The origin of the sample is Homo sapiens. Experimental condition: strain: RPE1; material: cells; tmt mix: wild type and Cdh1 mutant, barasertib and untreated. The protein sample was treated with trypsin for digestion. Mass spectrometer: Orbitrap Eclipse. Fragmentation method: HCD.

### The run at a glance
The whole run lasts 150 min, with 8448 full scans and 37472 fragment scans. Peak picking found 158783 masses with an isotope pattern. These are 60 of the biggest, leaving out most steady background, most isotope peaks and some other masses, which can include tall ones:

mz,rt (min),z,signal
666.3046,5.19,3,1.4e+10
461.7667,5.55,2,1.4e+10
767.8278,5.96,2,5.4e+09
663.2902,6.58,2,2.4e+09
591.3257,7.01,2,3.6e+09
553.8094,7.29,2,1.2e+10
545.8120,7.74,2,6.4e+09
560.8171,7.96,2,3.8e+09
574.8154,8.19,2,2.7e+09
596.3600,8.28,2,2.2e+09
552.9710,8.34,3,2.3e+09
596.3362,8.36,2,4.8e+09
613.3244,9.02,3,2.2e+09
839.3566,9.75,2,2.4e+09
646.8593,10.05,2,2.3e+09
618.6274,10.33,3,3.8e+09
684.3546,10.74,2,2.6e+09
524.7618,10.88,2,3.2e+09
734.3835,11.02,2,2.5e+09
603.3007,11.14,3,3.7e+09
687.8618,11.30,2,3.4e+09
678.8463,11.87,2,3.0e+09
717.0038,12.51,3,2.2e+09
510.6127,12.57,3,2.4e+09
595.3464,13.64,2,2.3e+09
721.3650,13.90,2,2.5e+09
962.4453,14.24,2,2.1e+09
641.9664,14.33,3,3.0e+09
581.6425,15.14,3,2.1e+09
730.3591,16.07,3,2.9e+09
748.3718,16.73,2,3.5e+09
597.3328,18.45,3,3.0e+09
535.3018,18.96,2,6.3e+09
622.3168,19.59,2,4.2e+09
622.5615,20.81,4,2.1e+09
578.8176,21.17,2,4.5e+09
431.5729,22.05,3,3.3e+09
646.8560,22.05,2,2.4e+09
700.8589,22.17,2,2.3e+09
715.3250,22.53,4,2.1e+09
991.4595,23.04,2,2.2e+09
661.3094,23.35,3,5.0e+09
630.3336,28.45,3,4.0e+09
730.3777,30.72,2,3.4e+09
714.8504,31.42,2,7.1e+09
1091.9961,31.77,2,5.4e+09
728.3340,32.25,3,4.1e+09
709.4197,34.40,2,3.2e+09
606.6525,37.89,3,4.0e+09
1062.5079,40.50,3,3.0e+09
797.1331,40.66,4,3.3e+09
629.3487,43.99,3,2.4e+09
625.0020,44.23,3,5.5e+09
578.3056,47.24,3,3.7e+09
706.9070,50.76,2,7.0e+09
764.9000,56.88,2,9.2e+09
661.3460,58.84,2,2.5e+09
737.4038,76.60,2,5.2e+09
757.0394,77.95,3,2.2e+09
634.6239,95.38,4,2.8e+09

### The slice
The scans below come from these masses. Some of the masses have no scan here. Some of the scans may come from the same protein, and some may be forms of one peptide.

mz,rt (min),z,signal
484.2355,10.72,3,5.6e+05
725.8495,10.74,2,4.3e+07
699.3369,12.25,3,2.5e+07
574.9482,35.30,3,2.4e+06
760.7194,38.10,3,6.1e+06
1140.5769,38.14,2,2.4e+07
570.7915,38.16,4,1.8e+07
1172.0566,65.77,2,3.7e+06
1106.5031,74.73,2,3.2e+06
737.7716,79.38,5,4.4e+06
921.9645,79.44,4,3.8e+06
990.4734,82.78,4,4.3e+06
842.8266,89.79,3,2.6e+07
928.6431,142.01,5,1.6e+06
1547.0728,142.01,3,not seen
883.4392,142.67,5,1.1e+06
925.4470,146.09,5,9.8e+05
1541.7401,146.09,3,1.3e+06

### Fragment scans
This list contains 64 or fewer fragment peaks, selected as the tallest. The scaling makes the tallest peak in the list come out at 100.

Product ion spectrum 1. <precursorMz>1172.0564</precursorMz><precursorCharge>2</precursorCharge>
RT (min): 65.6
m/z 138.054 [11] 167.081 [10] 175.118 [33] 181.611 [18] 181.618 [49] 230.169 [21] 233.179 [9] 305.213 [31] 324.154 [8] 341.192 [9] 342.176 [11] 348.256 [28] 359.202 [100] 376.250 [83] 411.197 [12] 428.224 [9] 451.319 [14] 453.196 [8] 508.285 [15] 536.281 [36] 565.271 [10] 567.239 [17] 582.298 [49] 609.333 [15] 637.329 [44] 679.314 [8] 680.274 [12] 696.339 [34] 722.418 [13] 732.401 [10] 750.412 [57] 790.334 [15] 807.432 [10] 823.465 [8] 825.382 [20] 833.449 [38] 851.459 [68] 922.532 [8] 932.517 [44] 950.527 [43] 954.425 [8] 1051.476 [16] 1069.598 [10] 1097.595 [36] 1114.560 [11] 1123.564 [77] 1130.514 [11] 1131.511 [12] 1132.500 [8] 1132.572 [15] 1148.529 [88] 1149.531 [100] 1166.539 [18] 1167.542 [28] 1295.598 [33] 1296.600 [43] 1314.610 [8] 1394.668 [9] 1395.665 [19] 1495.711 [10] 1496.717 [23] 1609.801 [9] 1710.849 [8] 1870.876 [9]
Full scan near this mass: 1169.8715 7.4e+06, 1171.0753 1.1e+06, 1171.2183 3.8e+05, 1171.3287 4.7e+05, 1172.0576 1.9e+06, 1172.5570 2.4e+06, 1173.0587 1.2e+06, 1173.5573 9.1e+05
Top hit: (tmtpro)-AC(cam)TLTVFPPEENPGS(ph)PSR (near certain, 99%)
Protein: Kelch-like protein 9 (KLHL9, Q9P2J3)
Peak assignments: [(175.118, "y1"), (305.213, "tag ion"), (324.154, "internal PPE"), (341.192, "y3-H2O"), (342.176, "y3-NH3"), (348.256, "a1"), (359.202, "y3"), (376.250, "b1"), (428.224, "y4-H3PO4"), (453.196, "internal PPEE"), (508.285, "a2"), (536.281, "b2"), (567.239, "internal PPEEN"), (582.298, "y6-H3PO4"), (609.333, "a3"), (637.329, "b3"), (680.274, "y6"), (696.339, "y7-H3PO4"), (722.418, "a4"), (732.401, "b4-H2O"), (750.412, "b4"), (823.465, "a5"), (825.382, "y8-H3PO4"), (833.449, "b5-H2O"), (851.459, "b5"), (922.532, "a6"), (932.517, "b6-H2O"), (950.527, "b6"), (954.425, "y9-H3PO4"), (1051.476, "y10-H3PO4"), (1069.598, "a7"), (1097.595, "b7"), (1148.529, "y11-H3PO4"), (1149.531, "y11-H3PO4+i"), (1295.598, "y12-H3PO4"), (1296.600, "y12-H3PO4+i"), (1394.668, "y13-H3PO4"), (1495.711, "y14-H3PO4")]

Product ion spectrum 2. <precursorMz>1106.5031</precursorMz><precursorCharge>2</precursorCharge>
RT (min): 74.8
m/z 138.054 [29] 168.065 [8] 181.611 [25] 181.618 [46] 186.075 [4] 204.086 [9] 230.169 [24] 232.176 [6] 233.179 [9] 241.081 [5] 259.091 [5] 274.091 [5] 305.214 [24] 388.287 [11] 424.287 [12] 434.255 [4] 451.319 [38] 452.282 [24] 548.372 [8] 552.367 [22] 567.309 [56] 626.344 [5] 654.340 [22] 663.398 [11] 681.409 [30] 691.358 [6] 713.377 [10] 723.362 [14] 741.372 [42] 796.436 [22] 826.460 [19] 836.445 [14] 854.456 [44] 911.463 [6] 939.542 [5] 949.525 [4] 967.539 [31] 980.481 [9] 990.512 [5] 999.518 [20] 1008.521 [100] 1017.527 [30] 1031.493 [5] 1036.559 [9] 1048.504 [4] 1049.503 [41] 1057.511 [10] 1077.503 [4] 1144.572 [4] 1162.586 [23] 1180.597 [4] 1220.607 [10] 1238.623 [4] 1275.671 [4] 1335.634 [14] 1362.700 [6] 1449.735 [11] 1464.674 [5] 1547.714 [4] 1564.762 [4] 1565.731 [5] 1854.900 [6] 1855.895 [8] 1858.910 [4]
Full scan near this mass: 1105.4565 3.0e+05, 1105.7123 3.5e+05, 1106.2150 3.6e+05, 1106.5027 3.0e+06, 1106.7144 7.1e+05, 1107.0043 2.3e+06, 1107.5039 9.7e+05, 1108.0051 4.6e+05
Top hit: (tmtpro)-FDSSLLS(ph)S(ph)DDETK(tmtpro) (near certain, 99%)
Protein: DNA excision repair protein ERCC-5 (ERCC5, P28715)
Peak assignments: [(305.214, "tag ion"), (424.287, "a1"), (451.319, "y1"), (452.282, "b1"), (552.367, "y2"), (567.309, "b2"), (626.344, "a3"), (654.340, "b3"), (663.398, "y3-H2O"), (681.409, "y3"), (713.377, "a4"), (723.362, "b4-H2O"), (741.372, "b4"), (796.436, "y4"), (826.460, "a5"), (836.445, "b5-H2O"), (854.456, "b5"), (911.463, "y5"), (939.542, "a6"), (949.525, "b6-H2O"), (967.539, "b6"), (980.481, "y6-H3PO4"), (1036.559, "b7-H3PO4"), (1057.511, "precursor-H3PO4(2+)"), (1547.714, "y11-H3PO4")]

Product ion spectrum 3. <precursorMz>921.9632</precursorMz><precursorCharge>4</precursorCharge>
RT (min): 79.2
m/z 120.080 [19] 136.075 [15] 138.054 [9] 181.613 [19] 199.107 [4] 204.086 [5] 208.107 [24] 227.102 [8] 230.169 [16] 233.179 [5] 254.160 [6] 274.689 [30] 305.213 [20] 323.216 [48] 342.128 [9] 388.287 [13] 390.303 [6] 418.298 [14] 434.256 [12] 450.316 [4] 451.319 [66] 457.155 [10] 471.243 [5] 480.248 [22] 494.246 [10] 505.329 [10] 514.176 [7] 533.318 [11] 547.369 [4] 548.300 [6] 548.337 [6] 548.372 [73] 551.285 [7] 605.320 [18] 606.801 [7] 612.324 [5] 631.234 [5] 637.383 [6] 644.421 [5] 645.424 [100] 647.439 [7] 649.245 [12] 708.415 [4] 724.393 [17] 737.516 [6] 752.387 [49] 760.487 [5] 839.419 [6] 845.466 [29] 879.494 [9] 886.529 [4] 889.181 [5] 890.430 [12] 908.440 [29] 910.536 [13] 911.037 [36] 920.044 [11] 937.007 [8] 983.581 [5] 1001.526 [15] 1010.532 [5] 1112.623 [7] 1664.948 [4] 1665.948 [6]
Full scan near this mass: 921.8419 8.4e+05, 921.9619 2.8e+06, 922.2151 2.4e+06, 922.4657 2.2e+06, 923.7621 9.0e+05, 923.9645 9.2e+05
Top hit: (tmtpro)-ENGFSS(ph)PPQIK(tmtpro)DEPEDDGYFVPPK(tmtpro) (very likely, 90%)
Protein: DNA topoisomerase 1 (TOP1, P11387)
Peak assignments: [(120.080, "imm. F"), (136.075, "imm. Y"), (199.107, "internal EP-CO"), (227.102, "internal EP"), (274.689, "y2(2+)"), (305.213, "tag ion"), (323.216, "y3(2+)"), (342.128, "internal DEP"), (434.256, "b1"), (451.319, "y1"), (457.155, "internal PEDD"), (514.176, "internal PEDDG"), (548.300, "b2"), (548.337, "internal K(tmtpro)D"), (548.372, "y2"), (605.320, "b3"), (645.424, "y3"), (724.393, "a4"), (752.387, "b4"), (839.419, "b5"), (886.529, "internal PQIK(tmtpro)D"), (908.440, "b6-H3PO4"), (983.581, "internal PPQIK(tmtpro)D"), (1010.532, "b13-H3PO4(2+)")]

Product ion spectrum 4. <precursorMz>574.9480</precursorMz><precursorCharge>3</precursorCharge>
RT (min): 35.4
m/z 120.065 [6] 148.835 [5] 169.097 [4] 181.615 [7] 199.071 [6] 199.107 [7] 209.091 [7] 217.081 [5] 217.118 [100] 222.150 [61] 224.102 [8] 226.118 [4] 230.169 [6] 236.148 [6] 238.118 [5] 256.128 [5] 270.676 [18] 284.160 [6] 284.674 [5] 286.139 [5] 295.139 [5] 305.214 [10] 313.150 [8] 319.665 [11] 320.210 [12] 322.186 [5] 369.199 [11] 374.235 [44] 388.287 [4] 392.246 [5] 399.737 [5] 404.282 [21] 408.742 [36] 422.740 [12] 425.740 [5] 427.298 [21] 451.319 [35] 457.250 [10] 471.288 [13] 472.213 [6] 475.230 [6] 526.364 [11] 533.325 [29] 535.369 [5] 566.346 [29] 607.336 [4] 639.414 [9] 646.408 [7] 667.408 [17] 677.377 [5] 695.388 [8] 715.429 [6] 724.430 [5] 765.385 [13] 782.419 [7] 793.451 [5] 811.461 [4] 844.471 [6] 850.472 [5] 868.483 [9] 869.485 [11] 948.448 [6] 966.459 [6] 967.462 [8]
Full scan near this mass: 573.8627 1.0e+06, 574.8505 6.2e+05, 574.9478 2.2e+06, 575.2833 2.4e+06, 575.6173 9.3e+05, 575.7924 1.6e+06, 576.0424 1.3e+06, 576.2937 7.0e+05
Top hit: (tmtpro)-S(ph)PPVGSGPASGVEPT (near certain, 99%)
Protein: Steroid receptor RNA activator 1 (SRA1, Q9HD15)
Peak assignments: [(120.065, "y1"), (199.107, "y2-H2O"), (217.118, "y2"), (226.118, "internal GPA"), (238.118, "internal PAS-H2O"), (256.128, "internal PAS"), (286.139, "internal GVE"), (305.214, "tag ion"), (313.150, "internal SGPA"), (471.288, "b2-H3PO4"), (472.213, "b1"), (667.408, "b4-H3PO4"), (724.430, "b5-H3PO4"), (765.385, "b4"), (811.461, "b6-H3PO4"), (868.483, "b7-H3PO4"), (948.448, "b7-H2O"), (966.459, "b7")]

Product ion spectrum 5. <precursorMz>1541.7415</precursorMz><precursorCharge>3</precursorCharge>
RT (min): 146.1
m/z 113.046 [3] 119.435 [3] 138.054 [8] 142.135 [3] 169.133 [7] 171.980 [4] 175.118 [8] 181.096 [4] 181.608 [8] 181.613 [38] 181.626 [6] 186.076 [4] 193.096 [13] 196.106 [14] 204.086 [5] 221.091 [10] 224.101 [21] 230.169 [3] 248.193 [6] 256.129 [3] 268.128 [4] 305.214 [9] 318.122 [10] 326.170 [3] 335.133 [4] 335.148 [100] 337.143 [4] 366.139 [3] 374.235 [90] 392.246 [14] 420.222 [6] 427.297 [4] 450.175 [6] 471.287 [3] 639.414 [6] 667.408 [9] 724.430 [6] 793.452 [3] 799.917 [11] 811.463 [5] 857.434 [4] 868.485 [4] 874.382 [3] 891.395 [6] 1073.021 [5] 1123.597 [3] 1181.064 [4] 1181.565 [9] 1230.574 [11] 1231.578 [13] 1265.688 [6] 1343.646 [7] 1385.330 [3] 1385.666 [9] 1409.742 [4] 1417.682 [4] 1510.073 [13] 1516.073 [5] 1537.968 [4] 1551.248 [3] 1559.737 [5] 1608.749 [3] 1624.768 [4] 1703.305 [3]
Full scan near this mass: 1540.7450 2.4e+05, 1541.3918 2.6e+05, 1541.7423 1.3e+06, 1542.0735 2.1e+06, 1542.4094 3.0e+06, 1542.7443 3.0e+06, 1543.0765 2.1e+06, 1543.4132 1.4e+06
Top hit: (tmtpro)-S(ph)PPVGSGPASGVEPTSFPVESEAVMEDVLRPLEQALEDC(cam)R (very likely, 85%)
Protein: Steroid receptor RNA activator 1 (SRA1, Q9HD15)
Peak assignments: [(175.118, "y1"), (256.129, "internal PAS"), (305.214, "tag ion"), (318.122, "y2-NH3"), (326.170, "internal VEP"), (335.148, "y2"), (450.175, "y3"), (471.287, "b2-H3PO4"), (667.408, "b4-H3PO4"), (724.430, "b5-H3PO4"), (799.917, "y13(2+)"), (811.463, "b6-H3PO4"), (857.434, "y14(2+)"), (868.485, "b7-H3PO4"), (891.395, "y7"), (1123.597, "b10-H3PO4"), (1230.574, "y10"), (1231.578, "y10+i")]

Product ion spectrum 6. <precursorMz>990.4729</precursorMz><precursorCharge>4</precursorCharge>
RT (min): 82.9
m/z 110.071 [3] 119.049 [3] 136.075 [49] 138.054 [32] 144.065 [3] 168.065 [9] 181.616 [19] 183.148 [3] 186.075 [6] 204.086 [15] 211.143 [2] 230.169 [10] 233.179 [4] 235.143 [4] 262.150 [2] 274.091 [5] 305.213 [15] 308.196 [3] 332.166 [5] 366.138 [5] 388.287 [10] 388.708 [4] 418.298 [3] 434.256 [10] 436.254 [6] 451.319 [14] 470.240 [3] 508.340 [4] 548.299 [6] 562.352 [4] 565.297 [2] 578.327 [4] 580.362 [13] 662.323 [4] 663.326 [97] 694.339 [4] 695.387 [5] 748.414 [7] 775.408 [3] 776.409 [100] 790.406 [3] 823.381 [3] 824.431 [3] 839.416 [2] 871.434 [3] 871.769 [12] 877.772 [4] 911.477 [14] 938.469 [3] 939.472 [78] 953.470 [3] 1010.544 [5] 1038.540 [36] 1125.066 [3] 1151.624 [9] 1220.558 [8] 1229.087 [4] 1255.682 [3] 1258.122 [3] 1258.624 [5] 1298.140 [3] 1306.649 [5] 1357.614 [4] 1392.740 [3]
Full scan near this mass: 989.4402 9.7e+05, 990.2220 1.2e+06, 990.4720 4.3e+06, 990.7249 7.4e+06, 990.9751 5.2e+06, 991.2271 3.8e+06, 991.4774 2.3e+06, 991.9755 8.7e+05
Top hit: (tmtpro)-ENDLYVLPPLQEEEK(tmtpro)HS(ph)S(ph)EEEDEK(tmtpro) (near certain, 99%)
Protein: DNA excision repair protein ERCC-5 (ERCC5, P28715)
Peak assignments: [(110.071, "imm. H"), (136.075, "imm. Y"), (183.148, "internal LP-CO"), (211.143, "internal LP"), (305.213, "tag ion"), (308.196, "internal LPP"), (434.256, "b1"), (436.254, "internal PPLQ"), (451.319, "y1"), (548.299, "b2"), (562.352, "y2-H2O"), (565.297, "internal PPLQE"), (580.362, "y2"), (663.326, "b3"), (694.339, "internal PPLQEE"), (695.387, "y3"), (748.414, "a4"), (776.409, "b4"), (824.431, "y4"), (911.477, "a5"), (939.472, "b5"), (953.470, "y5"), (1010.544, "a6"), (1038.540, "b6"), (1151.624, "b7")]

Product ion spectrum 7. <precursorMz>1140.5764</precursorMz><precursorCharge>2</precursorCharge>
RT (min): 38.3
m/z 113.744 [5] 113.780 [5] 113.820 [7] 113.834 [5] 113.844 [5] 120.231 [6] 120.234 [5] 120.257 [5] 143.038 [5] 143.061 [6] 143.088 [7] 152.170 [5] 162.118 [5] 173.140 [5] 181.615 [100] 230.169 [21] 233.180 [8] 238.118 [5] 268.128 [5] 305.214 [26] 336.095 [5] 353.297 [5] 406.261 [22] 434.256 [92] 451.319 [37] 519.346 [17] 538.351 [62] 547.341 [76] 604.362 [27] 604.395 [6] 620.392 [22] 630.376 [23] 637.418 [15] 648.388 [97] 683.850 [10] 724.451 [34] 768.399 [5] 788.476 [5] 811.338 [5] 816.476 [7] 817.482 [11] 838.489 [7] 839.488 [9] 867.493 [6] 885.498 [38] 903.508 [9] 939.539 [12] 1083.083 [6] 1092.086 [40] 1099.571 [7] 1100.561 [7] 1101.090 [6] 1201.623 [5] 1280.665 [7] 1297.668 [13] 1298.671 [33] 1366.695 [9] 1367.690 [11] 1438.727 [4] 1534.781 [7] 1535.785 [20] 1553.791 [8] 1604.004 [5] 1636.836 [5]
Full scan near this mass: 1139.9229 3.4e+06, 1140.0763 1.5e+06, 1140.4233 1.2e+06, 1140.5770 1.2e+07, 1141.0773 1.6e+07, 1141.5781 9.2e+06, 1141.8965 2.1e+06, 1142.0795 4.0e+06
Top hit: (tmtpro)-ELTPAS(ph)PTC(cam)TNSVSK(tmtpro) (near certain, 98%)
Protein: DNA excision repair protein ERCC-5 (ERCC5, P28715)
Peak assignments: [(305.214, "tag ion"), (336.095, "internal PAS(ph)"), (406.261, "a1"), (434.256, "b1"), (451.319, "y1"), (519.346, "a2"), (538.351, "y2"), (547.341, "b2"), (620.392, "a3"), (630.376, "b3-H2O"), (637.418, "y3"), (648.388, "b3"), (683.850, "y10-H3PO4(2+)"), (724.451, "y4"), (788.476, "a5"), (816.476, "b5"), (838.489, "y5"), (885.498, "b6-H3PO4"), (939.539, "y6"), (1099.571, "y7"), (1297.668, "y9"), (1366.695, "y10-H3PO4"), (1367.690, "y10-H3PO4+i"), (1534.781, "y12-H3PO4")]

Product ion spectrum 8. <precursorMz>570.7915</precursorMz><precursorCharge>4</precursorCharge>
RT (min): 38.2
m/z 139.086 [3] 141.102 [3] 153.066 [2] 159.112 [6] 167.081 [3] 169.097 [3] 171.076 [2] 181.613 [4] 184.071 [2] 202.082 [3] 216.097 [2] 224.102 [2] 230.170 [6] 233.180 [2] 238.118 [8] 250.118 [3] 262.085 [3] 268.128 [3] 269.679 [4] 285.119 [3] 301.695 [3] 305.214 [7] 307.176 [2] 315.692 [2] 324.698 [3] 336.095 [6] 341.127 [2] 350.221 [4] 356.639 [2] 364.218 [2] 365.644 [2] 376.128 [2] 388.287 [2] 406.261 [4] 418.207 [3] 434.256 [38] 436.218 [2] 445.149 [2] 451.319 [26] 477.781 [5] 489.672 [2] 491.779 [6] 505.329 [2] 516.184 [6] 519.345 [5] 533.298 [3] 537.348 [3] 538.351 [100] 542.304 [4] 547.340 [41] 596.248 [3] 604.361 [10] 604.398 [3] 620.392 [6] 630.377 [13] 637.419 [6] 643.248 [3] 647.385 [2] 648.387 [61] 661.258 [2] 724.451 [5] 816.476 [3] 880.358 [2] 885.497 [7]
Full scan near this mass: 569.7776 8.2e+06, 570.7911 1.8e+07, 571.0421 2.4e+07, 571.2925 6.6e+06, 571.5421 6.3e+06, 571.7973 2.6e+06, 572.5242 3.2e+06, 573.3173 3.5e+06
Same neutral mass as scan 7, at another charge and at about the same time. Shared peaks include scan 7's b1, b2, b3, b5, y1, y2, y3 and y4.
Top hit: (tmtpro)-ELTPAS(ph)PTC(cam)TNSVSK(tmtpro) (very likely, 95%)
Protein: DNA excision repair protein ERCC-5 (ERCC5, P28715)
Peak assignments: [(141.102, "internal PA-CO"), (169.097, "internal PA"), (184.071, "internal NS-H2O"), (202.082, "internal NS"), (216.097, "internal TN"), (262.085, "internal TC(cam)"), (269.679, "y2(2+)"), (305.214, "tag ion"), (336.095, "internal PAS(ph)"), (376.128, "internal C(cam)TN"), (406.261, "a1"), (434.256, "b1"), (451.319, "y1"), (519.345, "a2"), (538.351, "y2"), (547.340, "b2"), (620.392, "a3"), (630.377, "b3-H2O"), (637.419, "y3"), (648.387, "b3"), (661.258, "internal PTC(cam)TNS"), (724.451, "y4"), (816.476, "b5"), (885.497, "b6-H3PO4")]

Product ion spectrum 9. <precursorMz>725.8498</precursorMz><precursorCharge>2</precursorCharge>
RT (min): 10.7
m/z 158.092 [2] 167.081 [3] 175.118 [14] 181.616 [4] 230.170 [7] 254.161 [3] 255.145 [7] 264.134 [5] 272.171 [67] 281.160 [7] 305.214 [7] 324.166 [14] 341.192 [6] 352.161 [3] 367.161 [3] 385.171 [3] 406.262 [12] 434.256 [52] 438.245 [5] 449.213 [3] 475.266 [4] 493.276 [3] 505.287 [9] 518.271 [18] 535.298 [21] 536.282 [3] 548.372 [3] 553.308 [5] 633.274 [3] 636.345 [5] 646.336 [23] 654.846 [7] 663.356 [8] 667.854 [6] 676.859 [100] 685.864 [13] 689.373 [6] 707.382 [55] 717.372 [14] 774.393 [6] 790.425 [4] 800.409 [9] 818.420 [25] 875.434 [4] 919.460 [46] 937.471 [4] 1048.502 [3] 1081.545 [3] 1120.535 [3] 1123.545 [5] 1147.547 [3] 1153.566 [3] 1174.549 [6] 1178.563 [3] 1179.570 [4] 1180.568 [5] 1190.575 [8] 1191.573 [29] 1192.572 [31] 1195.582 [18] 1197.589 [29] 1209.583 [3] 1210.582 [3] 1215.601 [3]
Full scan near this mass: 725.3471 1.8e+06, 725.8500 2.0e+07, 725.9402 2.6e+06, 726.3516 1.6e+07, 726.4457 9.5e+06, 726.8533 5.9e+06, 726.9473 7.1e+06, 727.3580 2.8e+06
Top hit: (tmtpro)-EPDATPPS(ph)PR (near certain, 99%)
Protein: DNA excision repair protein ERCC-5 (ERCC5, P28715)
Peak assignments: [(158.092, "y1-NH3"), (175.118, "y1"), (254.161, "y2-H2O"), (255.145, "y2-NH3"), (272.171, "y2"), (305.214, "tag ion"), (341.192, "y3-H3PO4"), (385.171, "internal PDAT"), (406.262, "a1"), (434.256, "b1"), (438.245, "y4-H3PO4"), (535.298, "y5-H3PO4"), (633.274, "y5"), (636.345, "y6-H3PO4"), (646.336, "b3"), (676.859, "precursor-H3PO4(2+)"), (689.373, "a4"), (707.382, "y7-H3PO4"), (717.372, "b4"), (790.425, "a5"), (800.409, "b5-H2O"), (818.420, "b5"), (919.460, "y9-H3PO4"), (1081.545, "b8-H3PO4")]

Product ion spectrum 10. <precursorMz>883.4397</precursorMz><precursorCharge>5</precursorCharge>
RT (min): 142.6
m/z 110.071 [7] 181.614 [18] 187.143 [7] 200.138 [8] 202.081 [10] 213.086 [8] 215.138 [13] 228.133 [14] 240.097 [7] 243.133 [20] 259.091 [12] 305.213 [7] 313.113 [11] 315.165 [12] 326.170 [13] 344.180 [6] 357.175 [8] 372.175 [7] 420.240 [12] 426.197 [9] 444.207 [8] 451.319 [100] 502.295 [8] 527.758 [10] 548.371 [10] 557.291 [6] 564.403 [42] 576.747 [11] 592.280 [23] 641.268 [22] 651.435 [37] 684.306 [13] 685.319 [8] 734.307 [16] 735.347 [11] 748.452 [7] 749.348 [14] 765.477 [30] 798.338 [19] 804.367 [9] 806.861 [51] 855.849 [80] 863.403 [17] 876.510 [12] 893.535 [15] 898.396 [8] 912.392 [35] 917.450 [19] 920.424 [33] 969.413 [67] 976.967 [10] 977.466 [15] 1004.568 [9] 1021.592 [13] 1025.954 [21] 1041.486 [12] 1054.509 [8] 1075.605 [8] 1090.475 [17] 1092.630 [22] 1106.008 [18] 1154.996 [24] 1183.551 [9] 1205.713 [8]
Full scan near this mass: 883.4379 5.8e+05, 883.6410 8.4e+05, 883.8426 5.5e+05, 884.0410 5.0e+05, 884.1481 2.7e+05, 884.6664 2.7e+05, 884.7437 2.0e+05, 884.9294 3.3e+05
Top hit: (tmtpro)-DAEDS(ph)LHEWQDINLEELETLESNLLAQQNSLK(tmtpro) (near certain, 99%)
Protein: DNA excision repair protein ERCC-5 (ERCC5, P28715)
Peak assignments: [(110.071, "imm. H"), (187.143, "internal TL-CO"), (200.138, "internal IN-CO"), (202.081, "internal SN"), (215.138, "internal TL"), (228.133, "internal IN"), (243.133, "internal LE"), (259.091, "internal EE"), (305.213, "tag ion"), (315.165, "internal SNL"), (326.170, "internal LET-H2O"), (344.180, "internal LET"), (357.175, "internal QDI"), (372.175, "internal LEE"), (420.240, "b1"), (444.207, "internal LESN"), (451.319, "y1"), (502.295, "y6-H2O(2+)"), (527.758, "b7-H3PO4(2+)"), (564.403, "y2"), (576.747, "b7(2+)"), (592.280, "b8-H3PO4(2+)"), (641.268, "b8(2+)"), (651.435, "y3"), (685.319, "b9-H3PO4(2+)"), (734.307, "b9(2+)"), (735.347, "b4"), (748.452, "y4-NH3"), (749.348, "b10-H3PO4(2+)"), (765.477, "y4"), (798.338, "b10(2+)"), (804.367, "b5-H3PO4"), (806.861, "b11-H3PO4(2+)"), (855.849, "b11(2+)"), (863.403, "b12-H3PO4(2+)"), (876.510, "y5-NH3"), (893.535, "y5"), (912.392, "b12(2+)"), (917.450, "b6-H3PO4"), (920.424, "b13-H3PO4(2+)"), (969.413, "b13(2+)"), (976.967, "b14-H3PO4(2+)"), (977.466, "b14-H3PO4(2+)+i"), (1004.568, "y6-NH3"), (1021.592, "y6"), (1025.954, "b14(2+)"), (1041.486, "b15-H3PO4(2+)"), (1054.509, "b7-H3PO4"), (1075.605, "y7-NH3"), (1090.475, "b15(2+)"), (1092.630, "y7"), (1106.008, "b16-H3PO4(2+)"), (1154.996, "b16(2+)"), (1183.551, "b8-H3PO4"), (1205.713, "y8")]

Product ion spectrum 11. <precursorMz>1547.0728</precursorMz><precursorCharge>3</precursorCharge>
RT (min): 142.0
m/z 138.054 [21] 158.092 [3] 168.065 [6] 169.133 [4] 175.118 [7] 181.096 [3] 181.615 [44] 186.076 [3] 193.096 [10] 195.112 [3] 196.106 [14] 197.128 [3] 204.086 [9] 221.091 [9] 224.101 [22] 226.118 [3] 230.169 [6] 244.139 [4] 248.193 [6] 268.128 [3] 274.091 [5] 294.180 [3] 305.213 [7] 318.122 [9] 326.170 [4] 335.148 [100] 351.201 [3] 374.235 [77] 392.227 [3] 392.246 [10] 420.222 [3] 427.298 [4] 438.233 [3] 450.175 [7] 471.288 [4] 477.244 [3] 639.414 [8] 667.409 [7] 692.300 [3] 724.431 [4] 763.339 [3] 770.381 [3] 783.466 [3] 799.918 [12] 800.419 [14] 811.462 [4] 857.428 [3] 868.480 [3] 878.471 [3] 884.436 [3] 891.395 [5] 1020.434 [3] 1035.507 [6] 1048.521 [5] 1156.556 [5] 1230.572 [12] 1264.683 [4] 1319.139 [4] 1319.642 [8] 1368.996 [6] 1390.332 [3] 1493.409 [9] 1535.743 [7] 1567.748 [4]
Compared with scan 5, the neutral mass is about 15.99 Da heavier. Shared peaks include scan 5's y1, y2, y3, y7, y10, y13(2+) and y14(2+).
Top hit: (tmtpro)-S(ph)PPVGSGPASGVEPTSFPVESEAVM(ox)EDVLRPLEQALEDC(cam)R (very likely, 90%)
Protein: Steroid receptor RNA activator 1 (SRA1, Q9HD15)
Peak assignments: [(158.092, "y1-NH3"), (175.118, "y1"), (226.118, "internal GPA"), (294.180, "internal PPV"), (305.213, "tag ion"), (318.122, "y2-NH3"), (326.170, "internal VEP"), (335.148, "y2"), (351.201, "internal PPVG"), (438.233, "internal PPVGS"), (450.175, "y3"), (471.288, "b2-H3PO4"), (667.409, "b4-H3PO4"), (692.300, "y5"), (724.431, "b5-H3PO4"), (763.339, "y6"), (799.918, "y13(2+)"), (800.419, "y13(2+)+i"), (811.462, "b6-H3PO4"), (857.428, "y14(2+)"), (868.480, "b7-H3PO4"), (891.395, "y7"), (1020.434, "y8"), (1230.572, "y10")]

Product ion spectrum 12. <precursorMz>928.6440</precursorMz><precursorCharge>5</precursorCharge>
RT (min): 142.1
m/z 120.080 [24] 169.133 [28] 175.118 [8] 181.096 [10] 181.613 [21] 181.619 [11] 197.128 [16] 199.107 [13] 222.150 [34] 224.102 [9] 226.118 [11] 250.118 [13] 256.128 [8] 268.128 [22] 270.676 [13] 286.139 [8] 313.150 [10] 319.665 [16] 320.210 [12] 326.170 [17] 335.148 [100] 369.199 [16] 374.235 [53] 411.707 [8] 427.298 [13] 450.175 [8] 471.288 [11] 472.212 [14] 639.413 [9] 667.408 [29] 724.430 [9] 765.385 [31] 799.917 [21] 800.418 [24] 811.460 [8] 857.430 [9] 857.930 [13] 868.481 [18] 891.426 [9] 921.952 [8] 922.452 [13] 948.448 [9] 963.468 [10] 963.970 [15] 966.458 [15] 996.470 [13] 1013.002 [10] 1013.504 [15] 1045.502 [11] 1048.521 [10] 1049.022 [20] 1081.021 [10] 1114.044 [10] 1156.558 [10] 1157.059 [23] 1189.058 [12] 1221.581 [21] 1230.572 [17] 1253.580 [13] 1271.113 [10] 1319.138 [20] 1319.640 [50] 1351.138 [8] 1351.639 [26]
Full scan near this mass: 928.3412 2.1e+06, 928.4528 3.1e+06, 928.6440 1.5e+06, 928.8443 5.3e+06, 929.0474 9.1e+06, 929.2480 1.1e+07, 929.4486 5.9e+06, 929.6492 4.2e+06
Same neutral mass as scan 11, in a different charge state and at about the same time. Shared peaks include scan 11's y1, y2, y3, y10, y13(2+) and y14(2+).
Top hit: (tmtpro)-S(ph)PPVGSGPASGVEPTSFPVESEAVM(ox)EDVLRPLEQALEDC(cam)R (very likely, 90%)
Protein: Steroid receptor RNA activator 1 (SRA1, Q9HD15)
Peak assignments: [(120.080, "imm. F"), (175.118, "y1"), (226.118, "internal GPA"), (256.128, "internal PAS"), (268.128, "internal GVE-H2O"), (286.139, "internal GVE"), (313.150, "internal SGPA"), (326.170, "internal VEP"), (335.148, "y2"), (450.175, "y3"), (471.288, "b2-H3PO4"), (472.212, "b1"), (667.408, "b4-H3PO4"), (724.430, "b5-H3PO4"), (765.385, "b4"), (799.917, "y13(2+)"), (800.418, "y13(2+)+i"), (811.460, "b6-H3PO4"), (857.430, "y14(2+)"), (857.930, "y14(2+)+i"), (868.481, "b7-H3PO4"), (891.426, "b6-H2O"), (921.952, "y15(2+)"), (922.452, "y15(2+)+i"), (948.448, "b7-H2O"), (966.458, "b7"), (1045.502, "b8-H2O"), (1221.581, "b10"), (1230.572, "y10"), (1319.138, "y23-CH4SO(2+)"), (1319.640, "y23-CH4SO(2+)+i"), (1351.138, "y23(2+)")]

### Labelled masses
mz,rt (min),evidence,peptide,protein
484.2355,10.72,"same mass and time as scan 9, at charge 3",(tmtpro)-EPDATPPS(ph)PR,ERCC5
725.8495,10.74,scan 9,(tmtpro)-EPDATPPS(ph)PR,ERCC5
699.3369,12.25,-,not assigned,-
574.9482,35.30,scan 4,(tmtpro)-S(ph)PPVGSGPASGVEPT,SRA1
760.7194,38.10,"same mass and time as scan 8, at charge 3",(tmtpro)-ELTPAS(ph)PTC(cam)TNSVSK(tmtpro),ERCC5
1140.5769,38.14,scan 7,(tmtpro)-ELTPAS(ph)PTC(cam)TNSVSK(tmtpro),ERCC5
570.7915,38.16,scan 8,(tmtpro)-ELTPAS(ph)PTC(cam)TNSVSK(tmtpro),ERCC5
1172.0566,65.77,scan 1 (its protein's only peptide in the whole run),(tmtpro)-AC(cam)TLTVFPPEENPGS(ph)PSR,KLHL9 (rests on one peptide)
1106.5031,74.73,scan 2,(tmtpro)-FDSSLLS(ph)S(ph)DDETK(tmtpro),ERCC5
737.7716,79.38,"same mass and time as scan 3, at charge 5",(tmtpro)-ENGFSS(ph)PPQIK(tmtpro)DEPEDDGYFVPPK(tmtpro),TOP1
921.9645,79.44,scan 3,(tmtpro)-ENGFSS(ph)PPQIK(tmtpro)DEPEDDGYFVPPK(tmtpro),TOP1
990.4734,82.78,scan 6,(tmtpro)-ENDLYVLPPLQEEEK(tmtpro)HS(ph)S(ph)EEEDEK(tmtpro),ERCC5
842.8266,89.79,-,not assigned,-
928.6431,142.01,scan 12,(tmtpro)-S(ph)PPVGSGPASGVEPTSFPVESEAVM(ox)EDVLRPLEQALEDC(cam)R,SRA1
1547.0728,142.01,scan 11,(tmtpro)-S(ph)PPVGSGPASGVEPTSFPVESEAVM(ox)EDVLRPLEQALEDC(cam)R,SRA1
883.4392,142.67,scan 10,(tmtpro)-DAEDS(ph)LHEWQDINLEELETLESNLLAQQNSLK(tmtpro),ERCC5
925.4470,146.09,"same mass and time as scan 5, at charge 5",(tmtpro)-S(ph)PPVGSGPASGVEPTSFPVESEAVMEDVLRPLEQALEDC(cam)R,SRA1
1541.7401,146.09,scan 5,(tmtpro)-S(ph)PPVGSGPASGVEPTSFPVESEAVMEDVLRPLEQALEDC(cam)R,SRA1

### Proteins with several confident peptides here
- Scans 2, 6, 7, 8, 9 and 10: 5 peptides of DNA excision repair protein ERCC-5 (ERCC5, P28715). These scans cover residues 140-163, 334-343, 521-535, 556-568 and 720-751 of its 1186 residues.
- Scans 4, 5, 11 and 12: 2 peptides of Steroid receptor RNA activator 1 (SRA1, Q9HD15). These scans cover residues 75-114 of its 224 residues.